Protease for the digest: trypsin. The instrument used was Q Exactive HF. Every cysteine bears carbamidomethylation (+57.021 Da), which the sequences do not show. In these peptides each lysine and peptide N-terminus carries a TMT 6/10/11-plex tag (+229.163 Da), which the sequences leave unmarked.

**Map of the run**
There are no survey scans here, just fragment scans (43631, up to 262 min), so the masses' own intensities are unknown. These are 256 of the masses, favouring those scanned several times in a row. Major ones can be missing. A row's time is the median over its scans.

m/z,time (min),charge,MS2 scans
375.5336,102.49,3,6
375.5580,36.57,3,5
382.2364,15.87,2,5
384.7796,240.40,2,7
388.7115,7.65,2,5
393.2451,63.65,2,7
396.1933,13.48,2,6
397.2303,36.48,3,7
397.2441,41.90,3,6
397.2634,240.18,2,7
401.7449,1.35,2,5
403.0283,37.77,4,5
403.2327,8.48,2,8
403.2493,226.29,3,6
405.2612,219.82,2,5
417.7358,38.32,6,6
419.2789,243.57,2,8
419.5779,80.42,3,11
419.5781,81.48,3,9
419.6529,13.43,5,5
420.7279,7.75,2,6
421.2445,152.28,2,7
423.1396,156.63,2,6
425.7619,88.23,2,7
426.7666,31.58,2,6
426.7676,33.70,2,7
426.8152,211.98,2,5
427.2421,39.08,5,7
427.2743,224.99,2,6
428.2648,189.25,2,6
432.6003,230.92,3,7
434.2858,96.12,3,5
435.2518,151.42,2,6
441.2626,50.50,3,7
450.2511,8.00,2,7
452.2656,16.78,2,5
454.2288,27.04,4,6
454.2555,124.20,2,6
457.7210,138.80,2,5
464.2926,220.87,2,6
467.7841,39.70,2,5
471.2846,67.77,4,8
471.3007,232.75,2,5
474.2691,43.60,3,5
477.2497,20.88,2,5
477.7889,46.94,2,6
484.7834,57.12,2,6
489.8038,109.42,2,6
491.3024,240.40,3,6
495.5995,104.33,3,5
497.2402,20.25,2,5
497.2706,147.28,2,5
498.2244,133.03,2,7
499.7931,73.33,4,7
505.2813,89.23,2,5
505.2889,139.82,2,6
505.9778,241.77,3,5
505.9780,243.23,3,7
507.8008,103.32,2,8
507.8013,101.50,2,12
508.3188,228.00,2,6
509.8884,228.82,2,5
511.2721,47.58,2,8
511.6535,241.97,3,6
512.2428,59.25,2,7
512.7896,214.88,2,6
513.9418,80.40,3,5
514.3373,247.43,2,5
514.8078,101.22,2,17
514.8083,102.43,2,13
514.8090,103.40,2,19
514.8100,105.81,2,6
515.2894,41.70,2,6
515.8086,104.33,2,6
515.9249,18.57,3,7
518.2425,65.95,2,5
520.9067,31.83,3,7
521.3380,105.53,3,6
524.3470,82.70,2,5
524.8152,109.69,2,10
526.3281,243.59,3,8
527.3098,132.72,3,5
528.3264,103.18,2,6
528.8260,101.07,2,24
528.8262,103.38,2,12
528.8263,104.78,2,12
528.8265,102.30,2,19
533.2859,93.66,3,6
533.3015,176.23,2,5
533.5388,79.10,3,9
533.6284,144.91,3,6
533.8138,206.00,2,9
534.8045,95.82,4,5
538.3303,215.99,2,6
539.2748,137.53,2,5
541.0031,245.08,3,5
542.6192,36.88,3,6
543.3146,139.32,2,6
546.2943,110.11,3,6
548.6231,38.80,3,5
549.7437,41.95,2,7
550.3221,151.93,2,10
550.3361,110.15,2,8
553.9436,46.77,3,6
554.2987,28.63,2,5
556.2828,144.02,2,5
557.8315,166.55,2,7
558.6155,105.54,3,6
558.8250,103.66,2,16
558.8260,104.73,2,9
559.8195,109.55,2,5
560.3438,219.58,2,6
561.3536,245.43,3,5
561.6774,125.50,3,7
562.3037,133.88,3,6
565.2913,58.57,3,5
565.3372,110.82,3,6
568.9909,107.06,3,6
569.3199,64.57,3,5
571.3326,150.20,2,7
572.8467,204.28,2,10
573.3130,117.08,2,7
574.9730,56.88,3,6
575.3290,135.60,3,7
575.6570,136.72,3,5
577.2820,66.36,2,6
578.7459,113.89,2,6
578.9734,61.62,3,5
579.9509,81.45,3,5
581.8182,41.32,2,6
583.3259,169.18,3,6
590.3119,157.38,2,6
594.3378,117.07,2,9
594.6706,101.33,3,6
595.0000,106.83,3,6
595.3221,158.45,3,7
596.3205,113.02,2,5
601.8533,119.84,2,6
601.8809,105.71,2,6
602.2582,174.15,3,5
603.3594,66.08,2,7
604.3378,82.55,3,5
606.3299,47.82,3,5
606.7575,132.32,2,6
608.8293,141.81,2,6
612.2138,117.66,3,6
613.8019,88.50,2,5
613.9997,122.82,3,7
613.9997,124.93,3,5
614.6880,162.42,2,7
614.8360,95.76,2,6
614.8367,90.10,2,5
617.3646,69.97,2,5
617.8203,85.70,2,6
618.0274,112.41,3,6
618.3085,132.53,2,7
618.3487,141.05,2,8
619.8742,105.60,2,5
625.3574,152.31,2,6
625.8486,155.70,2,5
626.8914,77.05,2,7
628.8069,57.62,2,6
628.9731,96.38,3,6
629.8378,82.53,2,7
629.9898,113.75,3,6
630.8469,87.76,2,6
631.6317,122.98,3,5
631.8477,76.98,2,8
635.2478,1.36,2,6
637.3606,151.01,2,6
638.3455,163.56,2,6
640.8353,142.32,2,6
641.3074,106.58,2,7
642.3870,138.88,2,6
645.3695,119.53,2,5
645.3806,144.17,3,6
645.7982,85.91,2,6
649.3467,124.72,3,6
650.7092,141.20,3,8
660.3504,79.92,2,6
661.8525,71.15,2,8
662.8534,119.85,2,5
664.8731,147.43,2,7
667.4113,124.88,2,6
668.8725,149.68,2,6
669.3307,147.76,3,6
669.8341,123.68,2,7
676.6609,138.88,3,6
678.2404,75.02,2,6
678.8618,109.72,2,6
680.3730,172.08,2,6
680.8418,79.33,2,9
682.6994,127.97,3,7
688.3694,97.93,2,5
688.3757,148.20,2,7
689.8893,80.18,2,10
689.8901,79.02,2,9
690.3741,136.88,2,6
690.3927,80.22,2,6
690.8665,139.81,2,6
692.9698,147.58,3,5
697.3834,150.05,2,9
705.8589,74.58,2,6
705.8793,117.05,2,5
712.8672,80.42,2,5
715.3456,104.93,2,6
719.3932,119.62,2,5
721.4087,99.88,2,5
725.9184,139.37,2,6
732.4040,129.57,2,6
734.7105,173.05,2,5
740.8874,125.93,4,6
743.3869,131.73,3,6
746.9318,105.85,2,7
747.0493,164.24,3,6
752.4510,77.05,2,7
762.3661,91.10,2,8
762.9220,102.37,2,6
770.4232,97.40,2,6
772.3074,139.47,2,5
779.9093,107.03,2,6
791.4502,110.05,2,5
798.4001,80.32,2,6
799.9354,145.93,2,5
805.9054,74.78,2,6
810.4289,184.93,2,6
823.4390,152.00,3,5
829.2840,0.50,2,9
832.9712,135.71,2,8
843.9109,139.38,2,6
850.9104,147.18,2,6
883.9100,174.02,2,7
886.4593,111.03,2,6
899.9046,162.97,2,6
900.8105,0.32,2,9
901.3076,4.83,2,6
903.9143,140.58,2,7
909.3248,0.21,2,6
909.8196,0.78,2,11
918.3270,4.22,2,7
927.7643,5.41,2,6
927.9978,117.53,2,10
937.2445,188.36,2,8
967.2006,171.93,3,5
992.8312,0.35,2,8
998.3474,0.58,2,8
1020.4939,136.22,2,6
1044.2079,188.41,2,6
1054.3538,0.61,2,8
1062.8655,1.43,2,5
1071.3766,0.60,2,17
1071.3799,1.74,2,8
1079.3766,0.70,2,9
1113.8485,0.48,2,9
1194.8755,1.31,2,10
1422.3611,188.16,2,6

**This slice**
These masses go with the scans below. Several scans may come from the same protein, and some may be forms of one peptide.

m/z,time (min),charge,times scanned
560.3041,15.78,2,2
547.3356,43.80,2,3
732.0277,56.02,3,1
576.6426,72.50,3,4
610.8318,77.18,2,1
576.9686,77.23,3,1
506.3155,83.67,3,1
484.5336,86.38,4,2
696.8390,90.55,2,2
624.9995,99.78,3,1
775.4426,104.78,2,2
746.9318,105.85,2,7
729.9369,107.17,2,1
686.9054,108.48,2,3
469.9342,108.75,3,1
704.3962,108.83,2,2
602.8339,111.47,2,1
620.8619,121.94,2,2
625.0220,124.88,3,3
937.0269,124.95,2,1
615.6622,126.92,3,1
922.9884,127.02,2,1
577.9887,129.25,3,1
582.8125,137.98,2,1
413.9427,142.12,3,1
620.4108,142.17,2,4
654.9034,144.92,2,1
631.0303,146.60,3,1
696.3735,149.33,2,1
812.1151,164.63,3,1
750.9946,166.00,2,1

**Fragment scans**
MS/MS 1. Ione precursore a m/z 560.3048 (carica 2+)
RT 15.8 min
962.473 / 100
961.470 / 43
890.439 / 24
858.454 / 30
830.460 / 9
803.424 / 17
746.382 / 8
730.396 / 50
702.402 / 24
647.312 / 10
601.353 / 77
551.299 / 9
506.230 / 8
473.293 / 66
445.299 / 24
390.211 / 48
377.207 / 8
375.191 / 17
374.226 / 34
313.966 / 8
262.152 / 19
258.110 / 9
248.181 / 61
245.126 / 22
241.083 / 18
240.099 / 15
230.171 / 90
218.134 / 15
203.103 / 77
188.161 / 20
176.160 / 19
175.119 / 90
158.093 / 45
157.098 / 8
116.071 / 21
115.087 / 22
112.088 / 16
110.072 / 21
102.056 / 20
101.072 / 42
Fragment assignments: 230.171 = intact tag | 175.119 = y1 | 601.353 = b4 | 473.293 = b3 | 730.396 = b5 | 390.211 = y3 | 158.093 = y1-NH3 | 101.072 = immonium Q | 374.226 = b2 | 858.454 = b6 | 702.402 = a5 | 445.299 = a3 | 245.126 = y2-NH3 | 102.056 = immonium E | 262.152 = y2 | 112.088 = immonium R-NH3 | 240.099 = internal-QE-H2O | 647.312 = y5 | 551.299 = parent-H2O^2 | 830.460 = a6 | 258.110 = internal-QE | 746.382 = y6
Candidates:
#1 GSVQEQSR: 0.99

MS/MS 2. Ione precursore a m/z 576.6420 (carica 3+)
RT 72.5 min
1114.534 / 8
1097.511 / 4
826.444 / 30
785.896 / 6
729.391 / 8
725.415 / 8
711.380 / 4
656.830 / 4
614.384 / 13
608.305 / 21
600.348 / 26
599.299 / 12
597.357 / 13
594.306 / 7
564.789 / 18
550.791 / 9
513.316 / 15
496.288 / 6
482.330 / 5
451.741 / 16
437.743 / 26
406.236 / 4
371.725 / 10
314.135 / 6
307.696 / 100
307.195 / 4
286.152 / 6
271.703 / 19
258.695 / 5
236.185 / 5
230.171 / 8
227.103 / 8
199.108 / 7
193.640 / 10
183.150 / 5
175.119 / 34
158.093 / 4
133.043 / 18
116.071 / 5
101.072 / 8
Fragment assignments: 307.696 = b3^2 | 175.119 = y1 | 826.444 = y7 | 600.348 = y5 | 608.305 = b8^2 | 564.789 = b7^2 | 133.043 = immonium C(cam) | 451.741 = b5^2 | 513.316 = y4 | 597.357 = b3-NH3 | 614.384 = b3 | 599.299 = b8-H2O^2 | 193.640 = b1^2 | 371.725 = b4^2 | 725.415 = b4-NH3 | 1114.534 = y9 | 230.171 = intact tag | 729.391 = y6 | 227.103 = internal-PE | 101.072 = immonium Q | 199.108 = internal-PE-CO | 496.288 = y4-NH3 | 286.152 = y2-NH3 | 314.135 = internal-PES | 482.330 = b2-NH3 | 1097.511 = y9-NH3 | 158.093 = y1-NH3 | 656.830 = b9^2 | 711.380 = y6-H2O
Candidates:
#1 RLDQCPESPLQR: 0.99

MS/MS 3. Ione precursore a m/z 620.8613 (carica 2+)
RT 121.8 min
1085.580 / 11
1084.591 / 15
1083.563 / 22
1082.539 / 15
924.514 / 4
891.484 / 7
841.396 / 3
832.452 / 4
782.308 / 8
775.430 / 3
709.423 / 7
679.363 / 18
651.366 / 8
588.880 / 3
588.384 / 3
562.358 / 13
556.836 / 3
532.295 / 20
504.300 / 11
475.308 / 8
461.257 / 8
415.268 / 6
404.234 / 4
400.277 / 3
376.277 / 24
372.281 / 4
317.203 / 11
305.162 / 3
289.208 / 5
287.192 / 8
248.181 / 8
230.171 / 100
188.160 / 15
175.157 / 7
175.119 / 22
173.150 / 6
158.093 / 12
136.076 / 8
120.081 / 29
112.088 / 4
Fragment assignments: 230.171 = intact tag | 120.081 = immonium F | 376.277 = y1 | 532.295 = b4 | 679.363 = b5 | 562.358 = y2 | 317.203 = b1 | 504.300 = a4 | 461.257 = b3 | 651.366 = a5 | 709.423 = y3 | 289.208 = a1 | 404.234 = b2 | 924.514 = y6
Candidates:
#1 SSGAFWK: 0.99

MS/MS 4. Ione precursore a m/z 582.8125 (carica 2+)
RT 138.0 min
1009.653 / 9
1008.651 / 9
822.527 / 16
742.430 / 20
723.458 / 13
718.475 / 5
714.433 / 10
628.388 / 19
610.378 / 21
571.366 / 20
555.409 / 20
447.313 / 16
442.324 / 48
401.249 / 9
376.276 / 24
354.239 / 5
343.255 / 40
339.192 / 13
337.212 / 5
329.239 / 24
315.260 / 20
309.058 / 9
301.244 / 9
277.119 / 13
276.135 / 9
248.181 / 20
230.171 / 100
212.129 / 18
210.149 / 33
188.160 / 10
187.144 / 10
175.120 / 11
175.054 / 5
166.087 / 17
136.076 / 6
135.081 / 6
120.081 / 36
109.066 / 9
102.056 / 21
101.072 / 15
Fragment assignments: 230.171 = intact tag | 442.324 = b2 | 120.081 = immonium F | 329.239 = b1 | 102.056 = immonium E | 610.378 = b4-H2O | 742.430 = b5 | 571.366 = b3 | 628.388 = b4 | 166.087 = y1 | 101.072 = immonium Q | 277.119 = y2-NH3 | 714.433 = a5 | 276.135 = y2-H2O | 301.244 = a1
Candidates:
#1 VLEGNEQF: 0.99

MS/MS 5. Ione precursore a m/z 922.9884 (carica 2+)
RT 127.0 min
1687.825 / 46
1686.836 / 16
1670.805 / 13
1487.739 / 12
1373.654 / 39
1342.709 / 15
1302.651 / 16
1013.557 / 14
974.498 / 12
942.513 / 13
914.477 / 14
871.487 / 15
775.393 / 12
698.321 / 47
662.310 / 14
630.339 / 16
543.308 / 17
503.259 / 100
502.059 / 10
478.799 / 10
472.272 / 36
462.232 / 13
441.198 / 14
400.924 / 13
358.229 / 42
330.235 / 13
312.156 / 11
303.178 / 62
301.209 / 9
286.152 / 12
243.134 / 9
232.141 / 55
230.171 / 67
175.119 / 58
Fragment assignments: 503.259 = y4 | 230.171 = intact tag | 303.178 = y2 | 175.119 = y1 | 358.229 = b1 | 472.272 = b2 | 543.308 = b3 | 630.339 = b4 | 1302.651 = y12 | 871.487 = b6 | 1342.709 = b11 | 1013.557 = b8 | 914.477 = parent-NH3^2 | 330.235 = a1 | 942.513 = b7 | 1487.739 = y14 | 974.498 = y9 | 286.152 = y2-NH3
Candidates:
#1 QNASLQAAITDAEQR: 0.99

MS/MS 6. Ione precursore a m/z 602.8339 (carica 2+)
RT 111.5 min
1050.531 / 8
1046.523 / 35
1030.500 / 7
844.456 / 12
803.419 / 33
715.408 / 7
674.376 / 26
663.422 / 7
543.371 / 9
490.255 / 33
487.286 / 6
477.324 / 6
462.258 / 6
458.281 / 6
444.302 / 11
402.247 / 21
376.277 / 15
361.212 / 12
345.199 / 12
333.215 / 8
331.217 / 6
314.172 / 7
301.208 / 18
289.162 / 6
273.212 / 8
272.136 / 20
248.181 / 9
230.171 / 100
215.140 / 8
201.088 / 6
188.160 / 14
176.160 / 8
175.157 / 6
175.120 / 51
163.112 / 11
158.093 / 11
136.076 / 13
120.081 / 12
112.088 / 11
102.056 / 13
Fragment assignments: 230.171 = intact tag | 175.120 = y1 | 803.419 = b5 | 490.255 = b2 | 674.376 = b4 | 402.247 = y3 | 272.136 = y2-NH3 | 102.056 = immonium E | 361.212 = b1 | 844.456 = y7 | 158.093 = y1-NH3 | 112.088 = immonium R-NH3 | 333.215 = a1 | 715.408 = y6 | 314.172 = internal-EIA | 289.162 = y2 | 462.258 = a2
Candidates:
#1 MEIAELNR: 0.99

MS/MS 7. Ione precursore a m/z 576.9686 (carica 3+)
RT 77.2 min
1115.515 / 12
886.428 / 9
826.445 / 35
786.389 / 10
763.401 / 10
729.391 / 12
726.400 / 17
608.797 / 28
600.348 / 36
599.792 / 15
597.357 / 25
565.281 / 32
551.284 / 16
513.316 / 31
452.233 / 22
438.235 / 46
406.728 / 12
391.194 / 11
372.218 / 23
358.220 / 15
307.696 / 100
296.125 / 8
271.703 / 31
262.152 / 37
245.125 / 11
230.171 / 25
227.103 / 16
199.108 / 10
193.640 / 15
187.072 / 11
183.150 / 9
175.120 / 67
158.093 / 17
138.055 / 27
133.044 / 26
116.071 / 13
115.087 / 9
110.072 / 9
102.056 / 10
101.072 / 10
Against scan 2, the neutral mass is about 0.98 Da heavier. The peaks in common include that scan's b1^2, b3^2, y1, y4, y5, y6 and y7. Shifted by that mass, divided by the ion's charge: that scan's b4^2 to 372.218, b5^2 to 452.233, b7^2 to 565.281, b8^2 to 608.797, y9 to 1115.515.
Fragment assignments: 307.696 = b3^2 | 175.120 = y1 | 600.348 = y5 | 826.445 = y7 | 565.281 = b7^2 | 513.316 = y4 | 608.797 = b8^2 | 133.044 = immonium C(cam) | 230.171 = intact tag | 597.357 = b3-NH3 | 372.218 = b4^2 | 452.233 = b5^2 | 158.093 = y1-NH3 | 726.400 = b4-NH3 | 227.103 = internal-PE | 599.792 = b8-H2O^2 | 193.640 = b1^2 | 1115.515 = y9 | 729.391 = y6 | 101.072 = immonium Q | 102.056 = immonium E | 199.108 = internal-PE-CO | 886.428 = b5-NH3
Candidates:
#1 RLDQ(+0.98)CPESPLQR: 0.99

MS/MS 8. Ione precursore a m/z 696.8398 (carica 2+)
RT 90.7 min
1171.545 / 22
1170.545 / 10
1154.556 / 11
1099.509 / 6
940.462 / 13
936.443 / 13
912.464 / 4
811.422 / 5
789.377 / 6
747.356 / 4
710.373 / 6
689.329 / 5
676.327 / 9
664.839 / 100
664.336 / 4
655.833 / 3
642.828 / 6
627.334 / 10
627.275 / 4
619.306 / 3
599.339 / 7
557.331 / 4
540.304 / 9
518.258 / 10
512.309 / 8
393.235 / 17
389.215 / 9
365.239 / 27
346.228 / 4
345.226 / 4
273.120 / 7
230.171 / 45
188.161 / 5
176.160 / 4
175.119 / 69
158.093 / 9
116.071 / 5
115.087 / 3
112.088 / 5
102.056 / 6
Fragment assignments: 664.839 = parent-CH4SO^2 | 175.119 = y1 | 230.171 = intact tag | 365.239 = a1 | 393.235 = b1 | 936.443 = y8-CH4SO | 940.462 = b6-CH4SO | 1154.556 = b8-CH4SO | 627.334 = b3 | 518.258 = y4 | 389.215 = y3 | 540.304 = b2 | 158.093 = y1-NH3 | 512.309 = a2 | 273.120 = y2-NH3 | 599.339 = a3 | 789.377 = y7-CH4SO | 710.373 = b4-CH4SO | 102.056 = immonium E | 811.422 = b5-CH4SO | 112.088 = immonium R-NH3 | 619.306 = y5
Candidates:
#1 YFSM(+15.99)TEVDR: 0.99

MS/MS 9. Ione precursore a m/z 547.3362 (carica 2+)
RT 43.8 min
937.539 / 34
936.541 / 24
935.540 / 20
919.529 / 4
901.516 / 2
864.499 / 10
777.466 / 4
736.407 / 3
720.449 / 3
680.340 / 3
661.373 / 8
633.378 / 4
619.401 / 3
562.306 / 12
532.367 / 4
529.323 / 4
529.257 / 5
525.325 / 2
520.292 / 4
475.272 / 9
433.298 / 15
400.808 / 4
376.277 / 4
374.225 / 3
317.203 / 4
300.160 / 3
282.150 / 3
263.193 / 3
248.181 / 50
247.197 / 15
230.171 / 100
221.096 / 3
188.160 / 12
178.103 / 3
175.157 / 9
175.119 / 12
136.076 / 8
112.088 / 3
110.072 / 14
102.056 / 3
Fragment assignments: 230.171 = intact tag | 433.298 = y2 | 562.306 = b4 | 475.272 = b3 | 661.373 = b5 | 376.277 = y1 | 317.203 = b1 | 532.367 = y3 | 633.378 = a5 | 777.466 = y6 | 720.449 = y5 | 374.225 = b2 | 619.401 = y4
Candidates:
#1 SGTSVGK: 0.99

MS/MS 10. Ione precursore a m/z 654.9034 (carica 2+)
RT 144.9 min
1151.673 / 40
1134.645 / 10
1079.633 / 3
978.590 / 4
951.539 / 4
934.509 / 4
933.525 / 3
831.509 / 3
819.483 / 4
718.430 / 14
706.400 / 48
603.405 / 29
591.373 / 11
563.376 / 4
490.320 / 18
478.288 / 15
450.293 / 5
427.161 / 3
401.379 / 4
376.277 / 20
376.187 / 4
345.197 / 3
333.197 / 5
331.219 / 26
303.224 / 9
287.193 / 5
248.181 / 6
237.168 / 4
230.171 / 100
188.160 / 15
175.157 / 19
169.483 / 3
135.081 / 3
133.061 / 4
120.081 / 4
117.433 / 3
Fragment assignments: 230.171 = intact tag | 706.400 = b4 | 603.405 = y3 | 331.219 = b1 | 376.277 = y1 | 490.320 = y2 | 478.288 = b2 | 718.430 = y4 | 591.373 = b3 | 303.224 = a1 | 450.293 = a2 | 376.187 = internal-FLD | 978.590 = y6 | 819.483 = b5 | 563.376 = a3 | 120.081 = immonium F | 831.509 = y5 | 933.525 = b6
Candidates:
#1 TFLDINK: 0.99

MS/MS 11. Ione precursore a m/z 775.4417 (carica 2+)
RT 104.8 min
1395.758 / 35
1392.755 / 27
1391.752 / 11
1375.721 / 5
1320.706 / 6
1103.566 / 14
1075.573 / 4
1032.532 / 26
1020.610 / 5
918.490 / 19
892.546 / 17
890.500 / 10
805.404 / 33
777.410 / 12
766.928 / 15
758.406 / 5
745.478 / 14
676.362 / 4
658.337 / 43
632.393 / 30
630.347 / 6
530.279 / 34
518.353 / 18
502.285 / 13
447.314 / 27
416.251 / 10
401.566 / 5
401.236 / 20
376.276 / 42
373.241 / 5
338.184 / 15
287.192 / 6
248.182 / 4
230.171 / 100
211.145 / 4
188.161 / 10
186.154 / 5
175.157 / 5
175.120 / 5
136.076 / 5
Fragment assignments: 230.171 = intact tag | 658.337 = b4 | 376.276 = y1 | 530.279 = b3 | 805.404 = b5 | 632.393 = y4 | 447.314 = y2 | 1032.532 = b7 | 401.236 = b2 | 918.490 = b6 | 518.353 = y3 | 892.546 = y6 | 766.928 = parent-NH3^2 | 745.478 = y5 | 1103.566 = b8 | 502.285 = a3 | 777.410 = a5 | 890.500 = a6 | 287.192 = b1 | 1020.610 = y7 | 373.241 = y5^2 | 1075.573 = a8
Candidates:
#1 GNEQFINAAK: 0.99

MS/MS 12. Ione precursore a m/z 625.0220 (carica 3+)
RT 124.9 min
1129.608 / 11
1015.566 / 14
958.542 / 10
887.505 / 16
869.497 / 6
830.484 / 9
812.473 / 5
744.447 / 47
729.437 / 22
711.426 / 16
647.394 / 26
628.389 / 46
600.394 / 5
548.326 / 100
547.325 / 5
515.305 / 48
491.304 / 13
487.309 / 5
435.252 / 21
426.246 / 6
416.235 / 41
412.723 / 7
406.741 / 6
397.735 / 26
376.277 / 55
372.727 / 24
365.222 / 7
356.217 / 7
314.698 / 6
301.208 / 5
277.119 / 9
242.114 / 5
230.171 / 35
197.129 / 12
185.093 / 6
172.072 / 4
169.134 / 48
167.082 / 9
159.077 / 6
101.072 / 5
Fragment assignments: 548.326 = y3 | 376.277 = y1 | 515.305 = b3 | 169.134 = internal-PV-CO | 744.447 = y5 | 628.389 = b4 | 416.235 = b2 | 230.171 = intact tag | 647.394 = y4 | 372.727 = y5^2 | 729.437 = b5 | 887.505 = b7 | 711.426 = b5-H2O | 1015.566 = b9 | 491.304 = y2 | 197.129 = internal-PV | 1129.608 = b10 | 958.542 = b8 | 830.484 = b6 | 159.077 = internal-TG | 869.497 = b7-H2O | 812.473 = b6-H2O | 301.208 = b1 | 487.309 = a3 | 600.394 = a4 | 172.072 = internal-GN
Candidates:
#1 ADVLTTGAGNPVGDK: 0.99

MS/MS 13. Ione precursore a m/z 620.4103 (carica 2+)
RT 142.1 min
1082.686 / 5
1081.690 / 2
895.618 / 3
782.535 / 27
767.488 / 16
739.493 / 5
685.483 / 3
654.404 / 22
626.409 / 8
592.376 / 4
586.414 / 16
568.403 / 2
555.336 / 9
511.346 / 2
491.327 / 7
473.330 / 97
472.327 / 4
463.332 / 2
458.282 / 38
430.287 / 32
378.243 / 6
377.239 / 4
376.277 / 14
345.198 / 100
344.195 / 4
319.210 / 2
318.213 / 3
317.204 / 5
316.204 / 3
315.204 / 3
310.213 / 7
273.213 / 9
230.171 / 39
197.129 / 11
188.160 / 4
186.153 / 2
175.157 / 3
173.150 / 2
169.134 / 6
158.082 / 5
Fragment assignments: 345.198 = b1 | 473.330 = y2 | 230.171 = intact tag | 458.282 = b2 | 430.287 = a2 | 782.535 = y5 | 654.404 = b4 | 586.414 = y3 | 767.488 = b5 | 376.277 = y1 | 197.129 = internal-PV | 555.336 = b3 | 626.409 = a4 | 310.213 = internal-IPV | 169.134 = internal-PV-CO | 739.493 = a5 | 317.204 = a1 | 895.618 = y6 | 685.483 = y4 | 568.403 = y3-H2O
Candidates:
#1 DIPVLPK: 0.99

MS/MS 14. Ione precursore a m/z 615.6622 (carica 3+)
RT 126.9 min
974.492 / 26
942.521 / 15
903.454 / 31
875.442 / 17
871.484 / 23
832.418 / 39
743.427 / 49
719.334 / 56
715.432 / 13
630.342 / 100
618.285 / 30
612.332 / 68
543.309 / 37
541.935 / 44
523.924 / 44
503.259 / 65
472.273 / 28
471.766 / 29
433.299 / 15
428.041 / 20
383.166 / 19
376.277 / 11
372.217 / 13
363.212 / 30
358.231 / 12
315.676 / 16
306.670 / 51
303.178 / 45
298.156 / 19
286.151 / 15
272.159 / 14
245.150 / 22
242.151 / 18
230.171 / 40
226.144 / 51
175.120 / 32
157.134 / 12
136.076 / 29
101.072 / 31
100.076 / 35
The same neutral mass as scan 5, at another charge and at about the same time. Shared peaks include that scan's b3, b4, b6, b7, y1, y2, y4 and y9.
Fragment assignments: 630.342 = b4 | 612.332 = b4-H2O | 503.259 = y4 | 719.334 = y6 | 743.427 = b5 | 303.178 = y2 | 230.171 = intact tag | 832.418 = y7 | 543.309 = b3 | 175.120 = y1 | 903.454 = y8 | 101.072 = immonium Q | 618.285 = y5 | 472.273 = b2 | 974.492 = y9 | 871.484 = b6 | 242.151 = internal-LQ | 942.521 = b7 | 286.151 = y2-NH3 | 272.159 = internal-ASL | 715.432 = a5 | 358.231 = b1
Candidates:
#1 QNASLQAAITDAEQR: 0.99

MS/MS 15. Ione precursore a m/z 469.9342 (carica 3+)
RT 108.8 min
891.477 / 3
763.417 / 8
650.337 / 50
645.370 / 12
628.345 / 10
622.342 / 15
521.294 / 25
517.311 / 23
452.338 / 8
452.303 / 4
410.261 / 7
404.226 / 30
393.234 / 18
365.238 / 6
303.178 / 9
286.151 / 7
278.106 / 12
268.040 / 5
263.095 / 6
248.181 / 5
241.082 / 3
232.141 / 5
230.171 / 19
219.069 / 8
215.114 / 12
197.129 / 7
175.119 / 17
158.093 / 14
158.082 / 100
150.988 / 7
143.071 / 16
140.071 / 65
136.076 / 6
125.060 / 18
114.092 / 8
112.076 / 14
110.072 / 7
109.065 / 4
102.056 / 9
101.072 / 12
Fragment assignments: 650.337 = b3 | 404.226 = y4 | 521.294 = b2 | 517.311 = y5 | 230.171 = intact tag | 393.234 = b1 | 175.119 = y1 | 622.342 = a3 | 158.093 = y1-NH3 | 645.370 = y6 | 101.072 = immonium Q | 215.114 = y2-NH3 | 628.345 = y6-NH3 | 102.056 = immonium E | 303.178 = y3 | 763.417 = b4 | 286.151 = y3-NH3 | 365.238 = a1 | 136.076 = immonium Y | 232.141 = y2 | 891.477 = b5
Candidates:
#1 YQELQITAGR: 0.99

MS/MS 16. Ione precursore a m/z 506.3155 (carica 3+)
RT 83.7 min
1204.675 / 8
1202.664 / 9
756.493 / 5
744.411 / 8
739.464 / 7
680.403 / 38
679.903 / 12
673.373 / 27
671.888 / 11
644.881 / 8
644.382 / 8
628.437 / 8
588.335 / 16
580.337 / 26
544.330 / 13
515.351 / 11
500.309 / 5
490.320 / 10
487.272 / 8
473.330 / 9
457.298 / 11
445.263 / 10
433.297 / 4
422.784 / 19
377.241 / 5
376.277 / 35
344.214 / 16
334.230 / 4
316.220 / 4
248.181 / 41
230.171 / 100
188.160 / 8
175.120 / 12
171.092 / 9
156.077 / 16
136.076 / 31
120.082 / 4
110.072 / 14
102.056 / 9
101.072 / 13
Fragment assignments: 230.171 = intact tag | 376.277 = y1 | 673.373 = b4 | 422.784 = y5^2 | 344.214 = b1 | 101.072 = immonium Q | 544.330 = b3 | 515.351 = y2-NH3 | 457.298 = b2 | 102.056 = immonium E | 744.411 = b5 | 628.437 = y3-NH3 | 756.493 = y4-NH3 | 500.309 = parent-H2O^3 | 316.220 = a1
Candidates:
#1 NLSEAQLRK: 0.99

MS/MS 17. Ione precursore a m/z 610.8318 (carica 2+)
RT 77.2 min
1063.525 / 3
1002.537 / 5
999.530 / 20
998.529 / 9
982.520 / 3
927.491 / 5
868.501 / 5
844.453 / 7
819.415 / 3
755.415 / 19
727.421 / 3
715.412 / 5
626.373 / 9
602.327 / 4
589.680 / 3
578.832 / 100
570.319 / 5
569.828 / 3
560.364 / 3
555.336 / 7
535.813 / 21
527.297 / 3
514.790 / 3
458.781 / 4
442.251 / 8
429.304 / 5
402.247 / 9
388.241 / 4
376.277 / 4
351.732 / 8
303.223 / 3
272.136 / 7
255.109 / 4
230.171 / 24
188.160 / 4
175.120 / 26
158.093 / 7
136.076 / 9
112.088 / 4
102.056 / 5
Against scan 6, the neutral mass is about 16.00 Da heavier. Shared peaks include that scan's y1, y3, y6 and y7. Moved by the same mass: that scan's b5 to 819.415.
Fragment assignments: 578.832 = parent-CH4SO^2 | 175.120 = y1 | 230.171 = intact tag | 755.415 = b5-CH4SO | 626.373 = b4-CH4SO | 402.247 = y3 | 442.251 = b2-CH4SO | 272.136 = y2-NH3 | 844.453 = y7 | 555.336 = b3-CH4SO | 158.093 = y1-NH3 | 715.412 = y6 | 102.056 = immonium E | 868.501 = b6-CH4SO | 112.088 = immonium R-NH3 | 602.327 = y5 | 819.415 = b5
Candidates:
#1 M(+15.99)EIAELNR: 0.99

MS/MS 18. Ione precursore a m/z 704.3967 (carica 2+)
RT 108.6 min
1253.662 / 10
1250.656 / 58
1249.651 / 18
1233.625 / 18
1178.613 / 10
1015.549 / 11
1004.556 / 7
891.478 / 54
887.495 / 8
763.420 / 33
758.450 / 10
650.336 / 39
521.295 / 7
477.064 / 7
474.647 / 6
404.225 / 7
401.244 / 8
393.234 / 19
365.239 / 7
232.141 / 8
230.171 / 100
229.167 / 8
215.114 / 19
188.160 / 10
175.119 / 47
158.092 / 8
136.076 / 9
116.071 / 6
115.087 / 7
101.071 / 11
Same neutral mass as scan 15, at another charge and at about the same time. Recurring here: that scan's b1, b2, b3, b4, b5, y1, y2 and y4.
Fragment assignments: 230.171 = intact tag | 891.478 = b5 | 175.119 = y1 | 650.336 = b3 | 763.420 = b4 | 215.114 = y2-NH3 | 393.234 = b1 | 1015.549 = y9 | 101.071 = immonium Q | 758.450 = y7 | 136.076 = immonium Y | 158.092 = y1-NH3 | 232.141 = y2 | 887.495 = y8 | 1004.556 = b6 | 404.225 = y4 | 521.295 = b2 | 365.239 = a1
Candidates:
#1 YQELQITAGR: 0.99

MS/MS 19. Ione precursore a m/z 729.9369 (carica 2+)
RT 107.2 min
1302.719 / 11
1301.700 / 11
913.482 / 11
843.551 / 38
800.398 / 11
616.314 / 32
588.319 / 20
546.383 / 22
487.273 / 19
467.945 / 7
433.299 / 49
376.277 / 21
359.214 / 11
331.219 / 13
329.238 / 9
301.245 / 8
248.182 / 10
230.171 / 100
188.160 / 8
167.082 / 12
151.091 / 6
Fragment assignments: 230.171 = intact tag | 433.299 = y2 | 843.551 = y6 | 616.314 = b3 | 546.383 = y3 | 376.277 = y1 | 588.319 = a3 | 487.273 = b2 | 331.219 = a1 | 913.482 = b6 | 359.214 = b1 | 800.398 = b5
Candidates:
#1 EQEPSIIGK: 0.99

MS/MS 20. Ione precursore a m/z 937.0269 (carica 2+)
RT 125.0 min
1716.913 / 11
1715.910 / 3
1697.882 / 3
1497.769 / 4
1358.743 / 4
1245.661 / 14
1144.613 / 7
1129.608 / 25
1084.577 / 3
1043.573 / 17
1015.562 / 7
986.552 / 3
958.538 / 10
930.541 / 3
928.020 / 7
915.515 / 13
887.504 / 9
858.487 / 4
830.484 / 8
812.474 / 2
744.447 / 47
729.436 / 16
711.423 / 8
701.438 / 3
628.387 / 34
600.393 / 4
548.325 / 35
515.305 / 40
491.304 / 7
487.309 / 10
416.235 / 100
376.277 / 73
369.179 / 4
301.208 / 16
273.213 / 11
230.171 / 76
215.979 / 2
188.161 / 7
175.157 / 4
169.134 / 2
Same neutral mass as scan 12, in a different charge state and at about the same time. Shared peaks include that scan's b7, b8, b9, b10, y1, y2, y3 and y5.
Fragment assignments: 416.235 = b2 | 230.171 = intact tag | 376.277 = y1 | 744.447 = y5 | 515.305 = b3 | 548.325 = y3 | 628.387 = b4 | 1129.608 = b10 | 1043.573 = y9 | 301.208 = b1 | 729.436 = b5 | 1245.661 = y11 | 915.515 = y7 | 273.213 = a1 | 958.538 = b8 | 487.309 = a3 | 887.504 = b7 | 830.484 = b6 | 711.423 = b5-H2O | 1015.562 = b9 | 928.020 = parent-H2O^2 | 1144.613 = y10 | 491.304 = y2 | 1358.743 = y12 | 858.487 = y6 | 600.393 = a4 | 1497.769 = b14 | 369.179 = internal-PVGD | 701.438 = a5 | 986.552 = y8 | 812.474 = b6-H2O
Candidates:
#1 ADVLTTGAGNPVGDK: 0.99

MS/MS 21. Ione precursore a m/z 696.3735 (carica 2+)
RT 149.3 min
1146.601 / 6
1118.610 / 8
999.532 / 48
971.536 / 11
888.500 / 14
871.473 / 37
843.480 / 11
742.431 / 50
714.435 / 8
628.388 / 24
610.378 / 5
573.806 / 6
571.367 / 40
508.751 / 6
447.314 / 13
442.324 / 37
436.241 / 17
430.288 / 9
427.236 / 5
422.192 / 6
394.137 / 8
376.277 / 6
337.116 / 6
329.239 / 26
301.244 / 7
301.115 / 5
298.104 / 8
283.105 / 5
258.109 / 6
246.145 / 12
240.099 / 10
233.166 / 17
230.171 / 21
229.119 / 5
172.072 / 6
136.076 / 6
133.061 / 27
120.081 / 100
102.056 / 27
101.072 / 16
Against scan 4, this peptide measures about 227.12 Da heavier. The peaks in common include that scan's b1, b2, b3, b4 and b5.
Fragment assignments: 120.081 = immonium F | 742.431 = b5 | 999.532 = b7 | 571.367 = b3 | 442.324 = b2 | 871.473 = b6 | 133.061 = y1 | 102.056 = immonium E | 329.239 = b1 | 628.388 = b4 | 230.171 = intact tag | 101.072 = immonium Q | 246.145 = y2 | 843.480 = a6 | 971.536 = a7 | 240.099 = internal-EQ-H2O | 1118.610 = a8 | 714.435 = a5 | 301.244 = a1 | 1146.601 = b8 | 172.072 = internal-GN | 258.109 = internal-EQ | 229.119 = y2-NH3 | 301.115 = internal-EGN | 283.105 = internal-EGN-H2O | 610.378 = b4-H2O
Candidates:
#1 VLEGNEQFIN: 0.99

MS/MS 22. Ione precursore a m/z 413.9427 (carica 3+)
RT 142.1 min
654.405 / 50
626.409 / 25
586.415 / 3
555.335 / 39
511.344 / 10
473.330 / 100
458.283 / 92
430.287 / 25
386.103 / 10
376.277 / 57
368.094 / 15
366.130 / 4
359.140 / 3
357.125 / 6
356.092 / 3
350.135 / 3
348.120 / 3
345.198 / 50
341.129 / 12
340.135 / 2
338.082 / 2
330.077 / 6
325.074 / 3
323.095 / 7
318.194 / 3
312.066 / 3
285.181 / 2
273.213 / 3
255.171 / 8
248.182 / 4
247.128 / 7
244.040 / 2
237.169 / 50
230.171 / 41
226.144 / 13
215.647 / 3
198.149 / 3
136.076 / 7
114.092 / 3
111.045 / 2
The same neutral mass as scan 13, in a different charge state and at about the same time. Shared peaks include scan 13's b1, b2, b3, b4, y1, y2 and y3.
Fragment assignments: 473.330 = y2 | 458.283 = b2 | 376.277 = y1 | 237.169 = y2^2 | 345.198 = b1 | 654.405 = b4 | 230.171 = intact tag | 555.335 = b3 | 430.287 = a2 | 626.409 = a4 | 586.415 = y3
Candidates:
#1 DIPVLPK: 0.99

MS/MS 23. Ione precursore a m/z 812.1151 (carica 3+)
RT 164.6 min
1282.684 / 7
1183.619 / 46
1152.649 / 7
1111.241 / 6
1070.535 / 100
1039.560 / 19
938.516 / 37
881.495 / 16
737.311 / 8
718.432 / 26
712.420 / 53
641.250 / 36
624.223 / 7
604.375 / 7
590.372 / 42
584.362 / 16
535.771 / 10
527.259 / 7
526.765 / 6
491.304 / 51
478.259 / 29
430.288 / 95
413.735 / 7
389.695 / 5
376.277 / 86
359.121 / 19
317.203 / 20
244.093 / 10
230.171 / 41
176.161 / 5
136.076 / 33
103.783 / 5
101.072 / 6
Fragment assignments: 1070.535 = b8 | 430.288 = b2 | 376.277 = y1 | 712.420 = b5 | 491.304 = y2 | 1183.619 = b9 | 590.372 = y3 | 230.171 = intact tag | 938.516 = y6 | 641.250 = internal-PGQNED | 136.076 = immonium Y | 718.432 = y4 | 317.203 = b1 | 359.121 = internal-NED | 1039.560 = y7 | 881.495 = y5 | 584.362 = b4 | 244.093 = internal-NE | 1282.684 = b10 | 1152.649 = y8 | 101.072 = immonium Q
Candidates:
#1 SLPGQNEDLVLTGYQVDK: 0.99

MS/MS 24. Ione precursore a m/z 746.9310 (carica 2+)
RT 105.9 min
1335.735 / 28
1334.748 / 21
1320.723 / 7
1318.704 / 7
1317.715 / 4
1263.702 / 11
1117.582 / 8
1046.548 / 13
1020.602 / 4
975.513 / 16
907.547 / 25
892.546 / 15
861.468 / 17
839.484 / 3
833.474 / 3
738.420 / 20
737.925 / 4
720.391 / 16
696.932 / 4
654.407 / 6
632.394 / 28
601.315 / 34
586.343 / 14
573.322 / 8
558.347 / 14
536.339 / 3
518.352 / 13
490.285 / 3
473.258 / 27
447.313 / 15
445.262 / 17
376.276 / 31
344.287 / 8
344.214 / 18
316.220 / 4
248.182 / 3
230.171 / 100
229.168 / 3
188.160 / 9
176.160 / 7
Against scan 11, this peptide measures about 57.02 Da lighter. The peaks in common include scan 11's y1, y2, y3, y4, y6 and y7. Shifted by that mass: that scan's b2 to 344.214 (b1 here), b3 to 473.258 (b2 here), b4 to 601.315 (b3 here), b6 to 861.468 (b5 here), b7 to 975.513 (b6 here).
Fragment assignments: 230.171 = intact tag | 601.315 = b3 | 376.276 = y1 | 632.394 = y4 | 473.258 = b2 | 738.420 = parent-NH3^2 | 344.214 = b1 | 861.468 = b5 | 445.262 = a2 | 975.513 = b6 | 447.313 = y2 | 892.546 = y6 | 518.352 = y3 | 1046.548 = b7 | 1117.582 = b8 | 573.322 = a3 | 737.925 = parent-H2O^2 | 316.220 = a1 | 1020.602 = y7 | 833.474 = a5
Candidates:
#1 NEQFINAAK: 0.99

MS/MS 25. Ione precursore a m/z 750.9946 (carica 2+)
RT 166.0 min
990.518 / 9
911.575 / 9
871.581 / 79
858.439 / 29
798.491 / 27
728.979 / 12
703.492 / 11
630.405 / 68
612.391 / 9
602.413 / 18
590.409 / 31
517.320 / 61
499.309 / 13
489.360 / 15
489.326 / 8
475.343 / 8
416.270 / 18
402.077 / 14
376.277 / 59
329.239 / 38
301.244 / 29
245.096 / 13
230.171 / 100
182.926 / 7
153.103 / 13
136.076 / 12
Fragment assignments: 230.171 = intact tag | 871.581 = y6 | 630.405 = b4 | 517.320 = b3 | 376.277 = y1 | 329.239 = b1 | 590.409 = y3 | 301.244 = a1 | 798.491 = b6 | 416.270 = b2 | 489.360 = y2 | 499.309 = b3-H2O | 703.492 = y4 | 612.391 = b4-H2O | 911.575 = b7 | 489.326 = a3
Candidates:
#1 VSTLPAITLK: 0.99

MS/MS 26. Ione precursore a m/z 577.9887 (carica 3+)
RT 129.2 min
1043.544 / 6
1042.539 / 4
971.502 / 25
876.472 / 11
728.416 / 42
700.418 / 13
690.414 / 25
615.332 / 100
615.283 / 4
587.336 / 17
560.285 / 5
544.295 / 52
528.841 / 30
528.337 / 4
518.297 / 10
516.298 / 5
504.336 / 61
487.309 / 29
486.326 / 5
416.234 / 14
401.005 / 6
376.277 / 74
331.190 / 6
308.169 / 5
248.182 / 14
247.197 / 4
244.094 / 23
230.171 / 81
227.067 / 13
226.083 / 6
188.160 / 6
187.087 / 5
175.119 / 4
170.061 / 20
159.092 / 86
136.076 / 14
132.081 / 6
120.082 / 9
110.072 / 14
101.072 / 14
Fragment assignments: 615.332 = b4 | 159.092 = immonium W | 230.171 = intact tag | 376.277 = y1 | 504.336 = y2 | 544.295 = b3 | 728.416 = b5 | 487.309 = y2-NH3 | 690.414 = y3 | 971.502 = b7 | 244.094 = internal-QD | 587.336 = a4 | 101.072 = immonium Q | 416.234 = b2 | 700.418 = a5 | 876.472 = y5 | 1043.544 = b8 13C | 516.298 = a3 | 486.326 = y2-H2O | 1042.539 = b8
Candidates:
#1 GEQALQDAWQK: 0.99

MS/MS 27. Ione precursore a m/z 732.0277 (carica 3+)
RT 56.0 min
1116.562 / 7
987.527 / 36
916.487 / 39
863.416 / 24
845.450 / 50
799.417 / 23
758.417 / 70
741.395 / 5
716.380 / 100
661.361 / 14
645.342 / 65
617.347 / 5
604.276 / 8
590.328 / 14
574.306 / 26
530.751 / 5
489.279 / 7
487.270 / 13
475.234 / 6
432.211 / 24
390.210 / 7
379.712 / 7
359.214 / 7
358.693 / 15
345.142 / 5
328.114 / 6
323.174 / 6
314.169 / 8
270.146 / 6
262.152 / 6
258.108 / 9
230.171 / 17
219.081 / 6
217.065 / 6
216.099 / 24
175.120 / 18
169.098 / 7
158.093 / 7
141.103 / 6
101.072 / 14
Fragment assignments: 716.380 = b5 | 758.417 = y7 | 645.342 = b4 | 845.450 = y8 | 916.487 = y9 | 987.527 = y10 | 574.306 = b3 | 216.099 = internal-QS | 863.416 = b6 | 799.417 = b6-CH4SO | 175.120 = y1 | 230.171 = intact tag | 101.072 = immonium Q | 661.361 = y6 | 590.328 = y5 | 487.270 = b2 | 258.108 = internal-QE | 169.098 = internal-PA | 379.712 = y7^2 | 1116.562 = y11 | 359.214 = b1 | 158.093 = y1-NH3 | 390.210 = y3 | 489.279 = y4 | 270.146 = internal-PAT | 219.081 = internal-AM(+15.99) | 141.103 = internal-PA-CO | 262.152 = y2 | 741.395 = y7-NH3 | 617.347 = a4 | 345.142 = internal-SQE
Candidates:
#1 EQSAAM(+15.99)SQEAASPATVQSR: 0.99

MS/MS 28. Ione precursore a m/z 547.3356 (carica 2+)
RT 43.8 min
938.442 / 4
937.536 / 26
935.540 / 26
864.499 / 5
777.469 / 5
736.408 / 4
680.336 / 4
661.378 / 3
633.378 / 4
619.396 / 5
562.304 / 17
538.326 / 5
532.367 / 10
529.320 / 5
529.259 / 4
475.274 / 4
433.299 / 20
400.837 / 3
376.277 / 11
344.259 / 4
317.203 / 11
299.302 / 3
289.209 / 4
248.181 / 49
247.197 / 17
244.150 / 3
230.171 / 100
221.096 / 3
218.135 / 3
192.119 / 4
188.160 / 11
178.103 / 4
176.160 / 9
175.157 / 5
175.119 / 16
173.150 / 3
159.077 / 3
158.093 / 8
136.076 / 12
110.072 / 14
The same precursor as scan 9 and at about the same time. Recurring here: that scan's b3, b4, b5, y1, y2, y3, y4 and y6.
Fragment assignments: 230.171 = intact tag | 433.299 = y2 | 562.304 = b4 | 376.277 = y1 | 317.203 = b1 | 532.367 = y3 | 619.396 = y4 | 777.469 = y6 | 538.326 = parent-H2O^2 | 475.274 = b3 | 633.378 = a5 | 289.209 = a1 | 661.378 = b5
Candidates:
#1 SGTSVGK: 0.95

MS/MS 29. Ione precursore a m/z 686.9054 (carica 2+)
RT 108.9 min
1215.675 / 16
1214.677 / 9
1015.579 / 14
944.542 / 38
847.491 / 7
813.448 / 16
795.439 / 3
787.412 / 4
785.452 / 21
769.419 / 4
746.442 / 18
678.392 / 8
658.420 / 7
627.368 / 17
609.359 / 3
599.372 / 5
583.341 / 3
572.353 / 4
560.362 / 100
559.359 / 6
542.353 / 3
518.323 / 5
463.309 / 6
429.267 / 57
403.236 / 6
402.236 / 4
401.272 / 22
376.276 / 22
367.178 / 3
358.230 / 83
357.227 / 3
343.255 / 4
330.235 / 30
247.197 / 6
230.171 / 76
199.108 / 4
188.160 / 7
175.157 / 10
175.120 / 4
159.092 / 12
Fragment assignments: 560.362 = y3 | 358.230 = b1 | 230.171 = intact tag | 429.267 = b2 | 944.542 = y6 | 330.235 = a1 | 401.272 = a2 | 376.276 = y1 | 785.452 = a5 | 746.442 = y4 | 627.368 = b4 | 813.448 = b5 | 1015.579 = y7 | 159.092 = immonium W | 678.392 = parent-NH3^2 | 847.491 = y5 | 463.309 = y2 | 599.372 = a4 | 199.108 = internal-PT | 609.359 = b4-H2O | 542.353 = y3-H2O | 795.439 = b5-H2O
Candidates:
#1 QAPTWPSK: 0.99

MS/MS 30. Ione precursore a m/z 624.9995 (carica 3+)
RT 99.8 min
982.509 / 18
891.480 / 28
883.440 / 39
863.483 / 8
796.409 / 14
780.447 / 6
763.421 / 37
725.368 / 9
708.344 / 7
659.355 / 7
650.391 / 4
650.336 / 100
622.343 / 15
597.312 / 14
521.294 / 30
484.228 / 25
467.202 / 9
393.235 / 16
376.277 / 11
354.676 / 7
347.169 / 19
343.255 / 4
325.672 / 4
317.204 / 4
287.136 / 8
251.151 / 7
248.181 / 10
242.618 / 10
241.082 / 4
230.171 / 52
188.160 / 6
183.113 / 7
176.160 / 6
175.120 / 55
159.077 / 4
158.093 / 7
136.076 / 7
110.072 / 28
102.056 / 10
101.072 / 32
Fragment assignments: 650.336 = b3 | 175.120 = y1 | 230.171 = intact tag | 883.440 = y8 | 763.421 = b4 | 101.072 = immonium Q | 521.294 = b2 | 891.480 = b5 | 110.072 = immonium H | 484.228 = y4 | 347.169 = y3 | 982.509 = y9 | 393.235 = b1 | 622.343 = a3 | 796.409 = y7 | 597.312 = y5 | 242.618 = y4^2 | 102.056 = immonium E | 725.368 = y6 | 467.202 = y4-NH3 | 863.483 = a5 | 287.136 = internal-SAQ | 251.151 = internal-LH | 136.076 = immonium Y | 158.093 = y1-NH3 | 354.676 = y6-NH3^2 | 708.344 = y6-NH3 | 159.077 = internal-SA
Candidates:
#1 YQELQVSAQLHGDR: 0.99

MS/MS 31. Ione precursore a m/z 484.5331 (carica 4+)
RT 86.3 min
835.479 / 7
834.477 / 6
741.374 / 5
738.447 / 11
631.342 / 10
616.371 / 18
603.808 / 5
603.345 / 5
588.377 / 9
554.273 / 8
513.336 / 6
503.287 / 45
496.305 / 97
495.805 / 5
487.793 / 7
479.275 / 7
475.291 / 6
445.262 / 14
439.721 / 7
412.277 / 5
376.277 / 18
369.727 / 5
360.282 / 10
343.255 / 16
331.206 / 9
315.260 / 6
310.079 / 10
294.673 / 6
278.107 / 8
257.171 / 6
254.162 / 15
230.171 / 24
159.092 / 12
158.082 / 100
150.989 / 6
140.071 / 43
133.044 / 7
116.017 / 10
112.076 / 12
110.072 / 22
Fragment assignments: 496.305 = y6^2 | 503.287 = b2 | 230.171 = intact tag | 110.072 = immonium H | 376.277 = y1 | 616.371 = b3 | 343.255 = b1 | 254.162 = internal-PR | 738.447 = y4 | 331.206 = y6^3 | 588.377 = a3 | 487.793 = y6-NH3^2 | 133.044 = immonium C(cam) | 479.275 = internal-PRPQ | 257.171 = y2^2 | 513.336 = y2 | 475.291 = a2 | 315.260 = a1 | 369.727 = y4^2
Candidates:
#1 ICLVNDPRPQHK: 0.99

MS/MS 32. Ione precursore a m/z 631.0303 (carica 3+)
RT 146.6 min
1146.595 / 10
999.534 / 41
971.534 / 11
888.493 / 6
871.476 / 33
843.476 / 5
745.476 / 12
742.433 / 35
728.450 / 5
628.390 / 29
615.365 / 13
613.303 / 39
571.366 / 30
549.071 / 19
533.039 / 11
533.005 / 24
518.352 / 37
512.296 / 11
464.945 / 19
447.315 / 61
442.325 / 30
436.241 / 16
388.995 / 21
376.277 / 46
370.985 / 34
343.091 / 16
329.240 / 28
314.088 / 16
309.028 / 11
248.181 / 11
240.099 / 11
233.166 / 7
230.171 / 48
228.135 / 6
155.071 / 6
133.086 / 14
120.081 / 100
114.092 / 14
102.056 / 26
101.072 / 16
Relative to scan 11, this peptide measures about 341.20 Da heavier. Recurring here: scan 11's y1, y2, y3 and y5. Moved by the same mass: scan 11's b1 to 628.390 (b4 here), b2 to 742.433 (b5 here), b3 to 871.476 (b6 here), b4 to 999.534 (b7 here), b5 to 1146.595 (b8 here).
Fragment assignments: 120.081 = immonium F | 447.315 = y2 | 230.171 = intact tag | 376.277 = y1 | 999.534 = b7 | 518.352 = y3 | 742.433 = b5 | 871.476 = b6 | 571.366 = b3 | 442.325 = b2 | 628.390 = b4 | 329.240 = b1 | 102.056 = immonium E | 101.072 = immonium Q | 615.365 = y4-NH3 | 745.476 = y5 | 971.534 = a7 | 1146.595 = b8 | 228.135 = internal-IN | 843.476 = a6 | 728.450 = y5-NH3
Candidates:
#1 VLEGNEQFINAAK: 0.99

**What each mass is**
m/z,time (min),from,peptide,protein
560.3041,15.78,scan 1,GSVQEQSR,-
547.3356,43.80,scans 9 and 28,SGTSVGK,-
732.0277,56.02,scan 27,EQSAAM(+15.99)SQEAASPATVQSR,-
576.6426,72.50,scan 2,RLDQCPESPLQR,-
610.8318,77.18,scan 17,M(+15.99)EIAELNR,-
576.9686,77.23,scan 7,RLDQ(+0.98)CPESPLQR,-
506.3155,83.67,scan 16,NLSEAQLRK,-
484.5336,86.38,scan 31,ICLVNDPRPQHK,-
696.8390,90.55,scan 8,YFSM(+15.99)TEVDR,-
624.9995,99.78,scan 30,YQELQVSAQLHGDR,-
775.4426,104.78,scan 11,GNEQFINAAK,"Trypsin (P00761) of Sus scrofa, a contaminant"
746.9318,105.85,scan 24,NEQFINAAK,"Trypsin (P00761) of Sus scrofa, a contaminant"
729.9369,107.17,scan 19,EQEPSIIGK,-
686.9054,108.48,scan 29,QAPTWPSK,-
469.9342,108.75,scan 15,YQELQITAGR,-
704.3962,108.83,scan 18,YQELQITAGR,-
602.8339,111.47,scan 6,MEIAELNR,-
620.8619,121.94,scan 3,SSGAFWK,-
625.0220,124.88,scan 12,ADVLTTGAGNPVGDK,-
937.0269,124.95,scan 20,ADVLTTGAGNPVGDK,-
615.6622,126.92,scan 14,QNASLQAAITDAEQR,-
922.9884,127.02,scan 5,QNASLQAAITDAEQR,-
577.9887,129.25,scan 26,GEQALQDAWQK,-
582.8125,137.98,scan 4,VLEGNEQF,"Trypsin (P00761) of Sus scrofa (or a close relative), a contaminant"
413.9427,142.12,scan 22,DIPVLPK,-
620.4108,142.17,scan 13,DIPVLPK,-
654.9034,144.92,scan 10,TFLDINK,-
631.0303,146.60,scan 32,VLEGNEQFINAAK,"Trypsin (P00761) of Sus scrofa, a contaminant"
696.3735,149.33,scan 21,VLEGNEQFIN,"Trypsin (P00761) of Sus scrofa, a contaminant"
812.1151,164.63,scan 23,SLPGQNEDLVLTGYQVDK,-
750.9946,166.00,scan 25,VSTLPAITLK,-

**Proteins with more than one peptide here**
- Scans 4, 11, 21, 24 and 32: 5 peptides of Trypsin (P00761, Sus scrofa), a common contaminant. These scans cover residues 65-77 of its 231 residues. 1 of the peptides could also come from a close relative.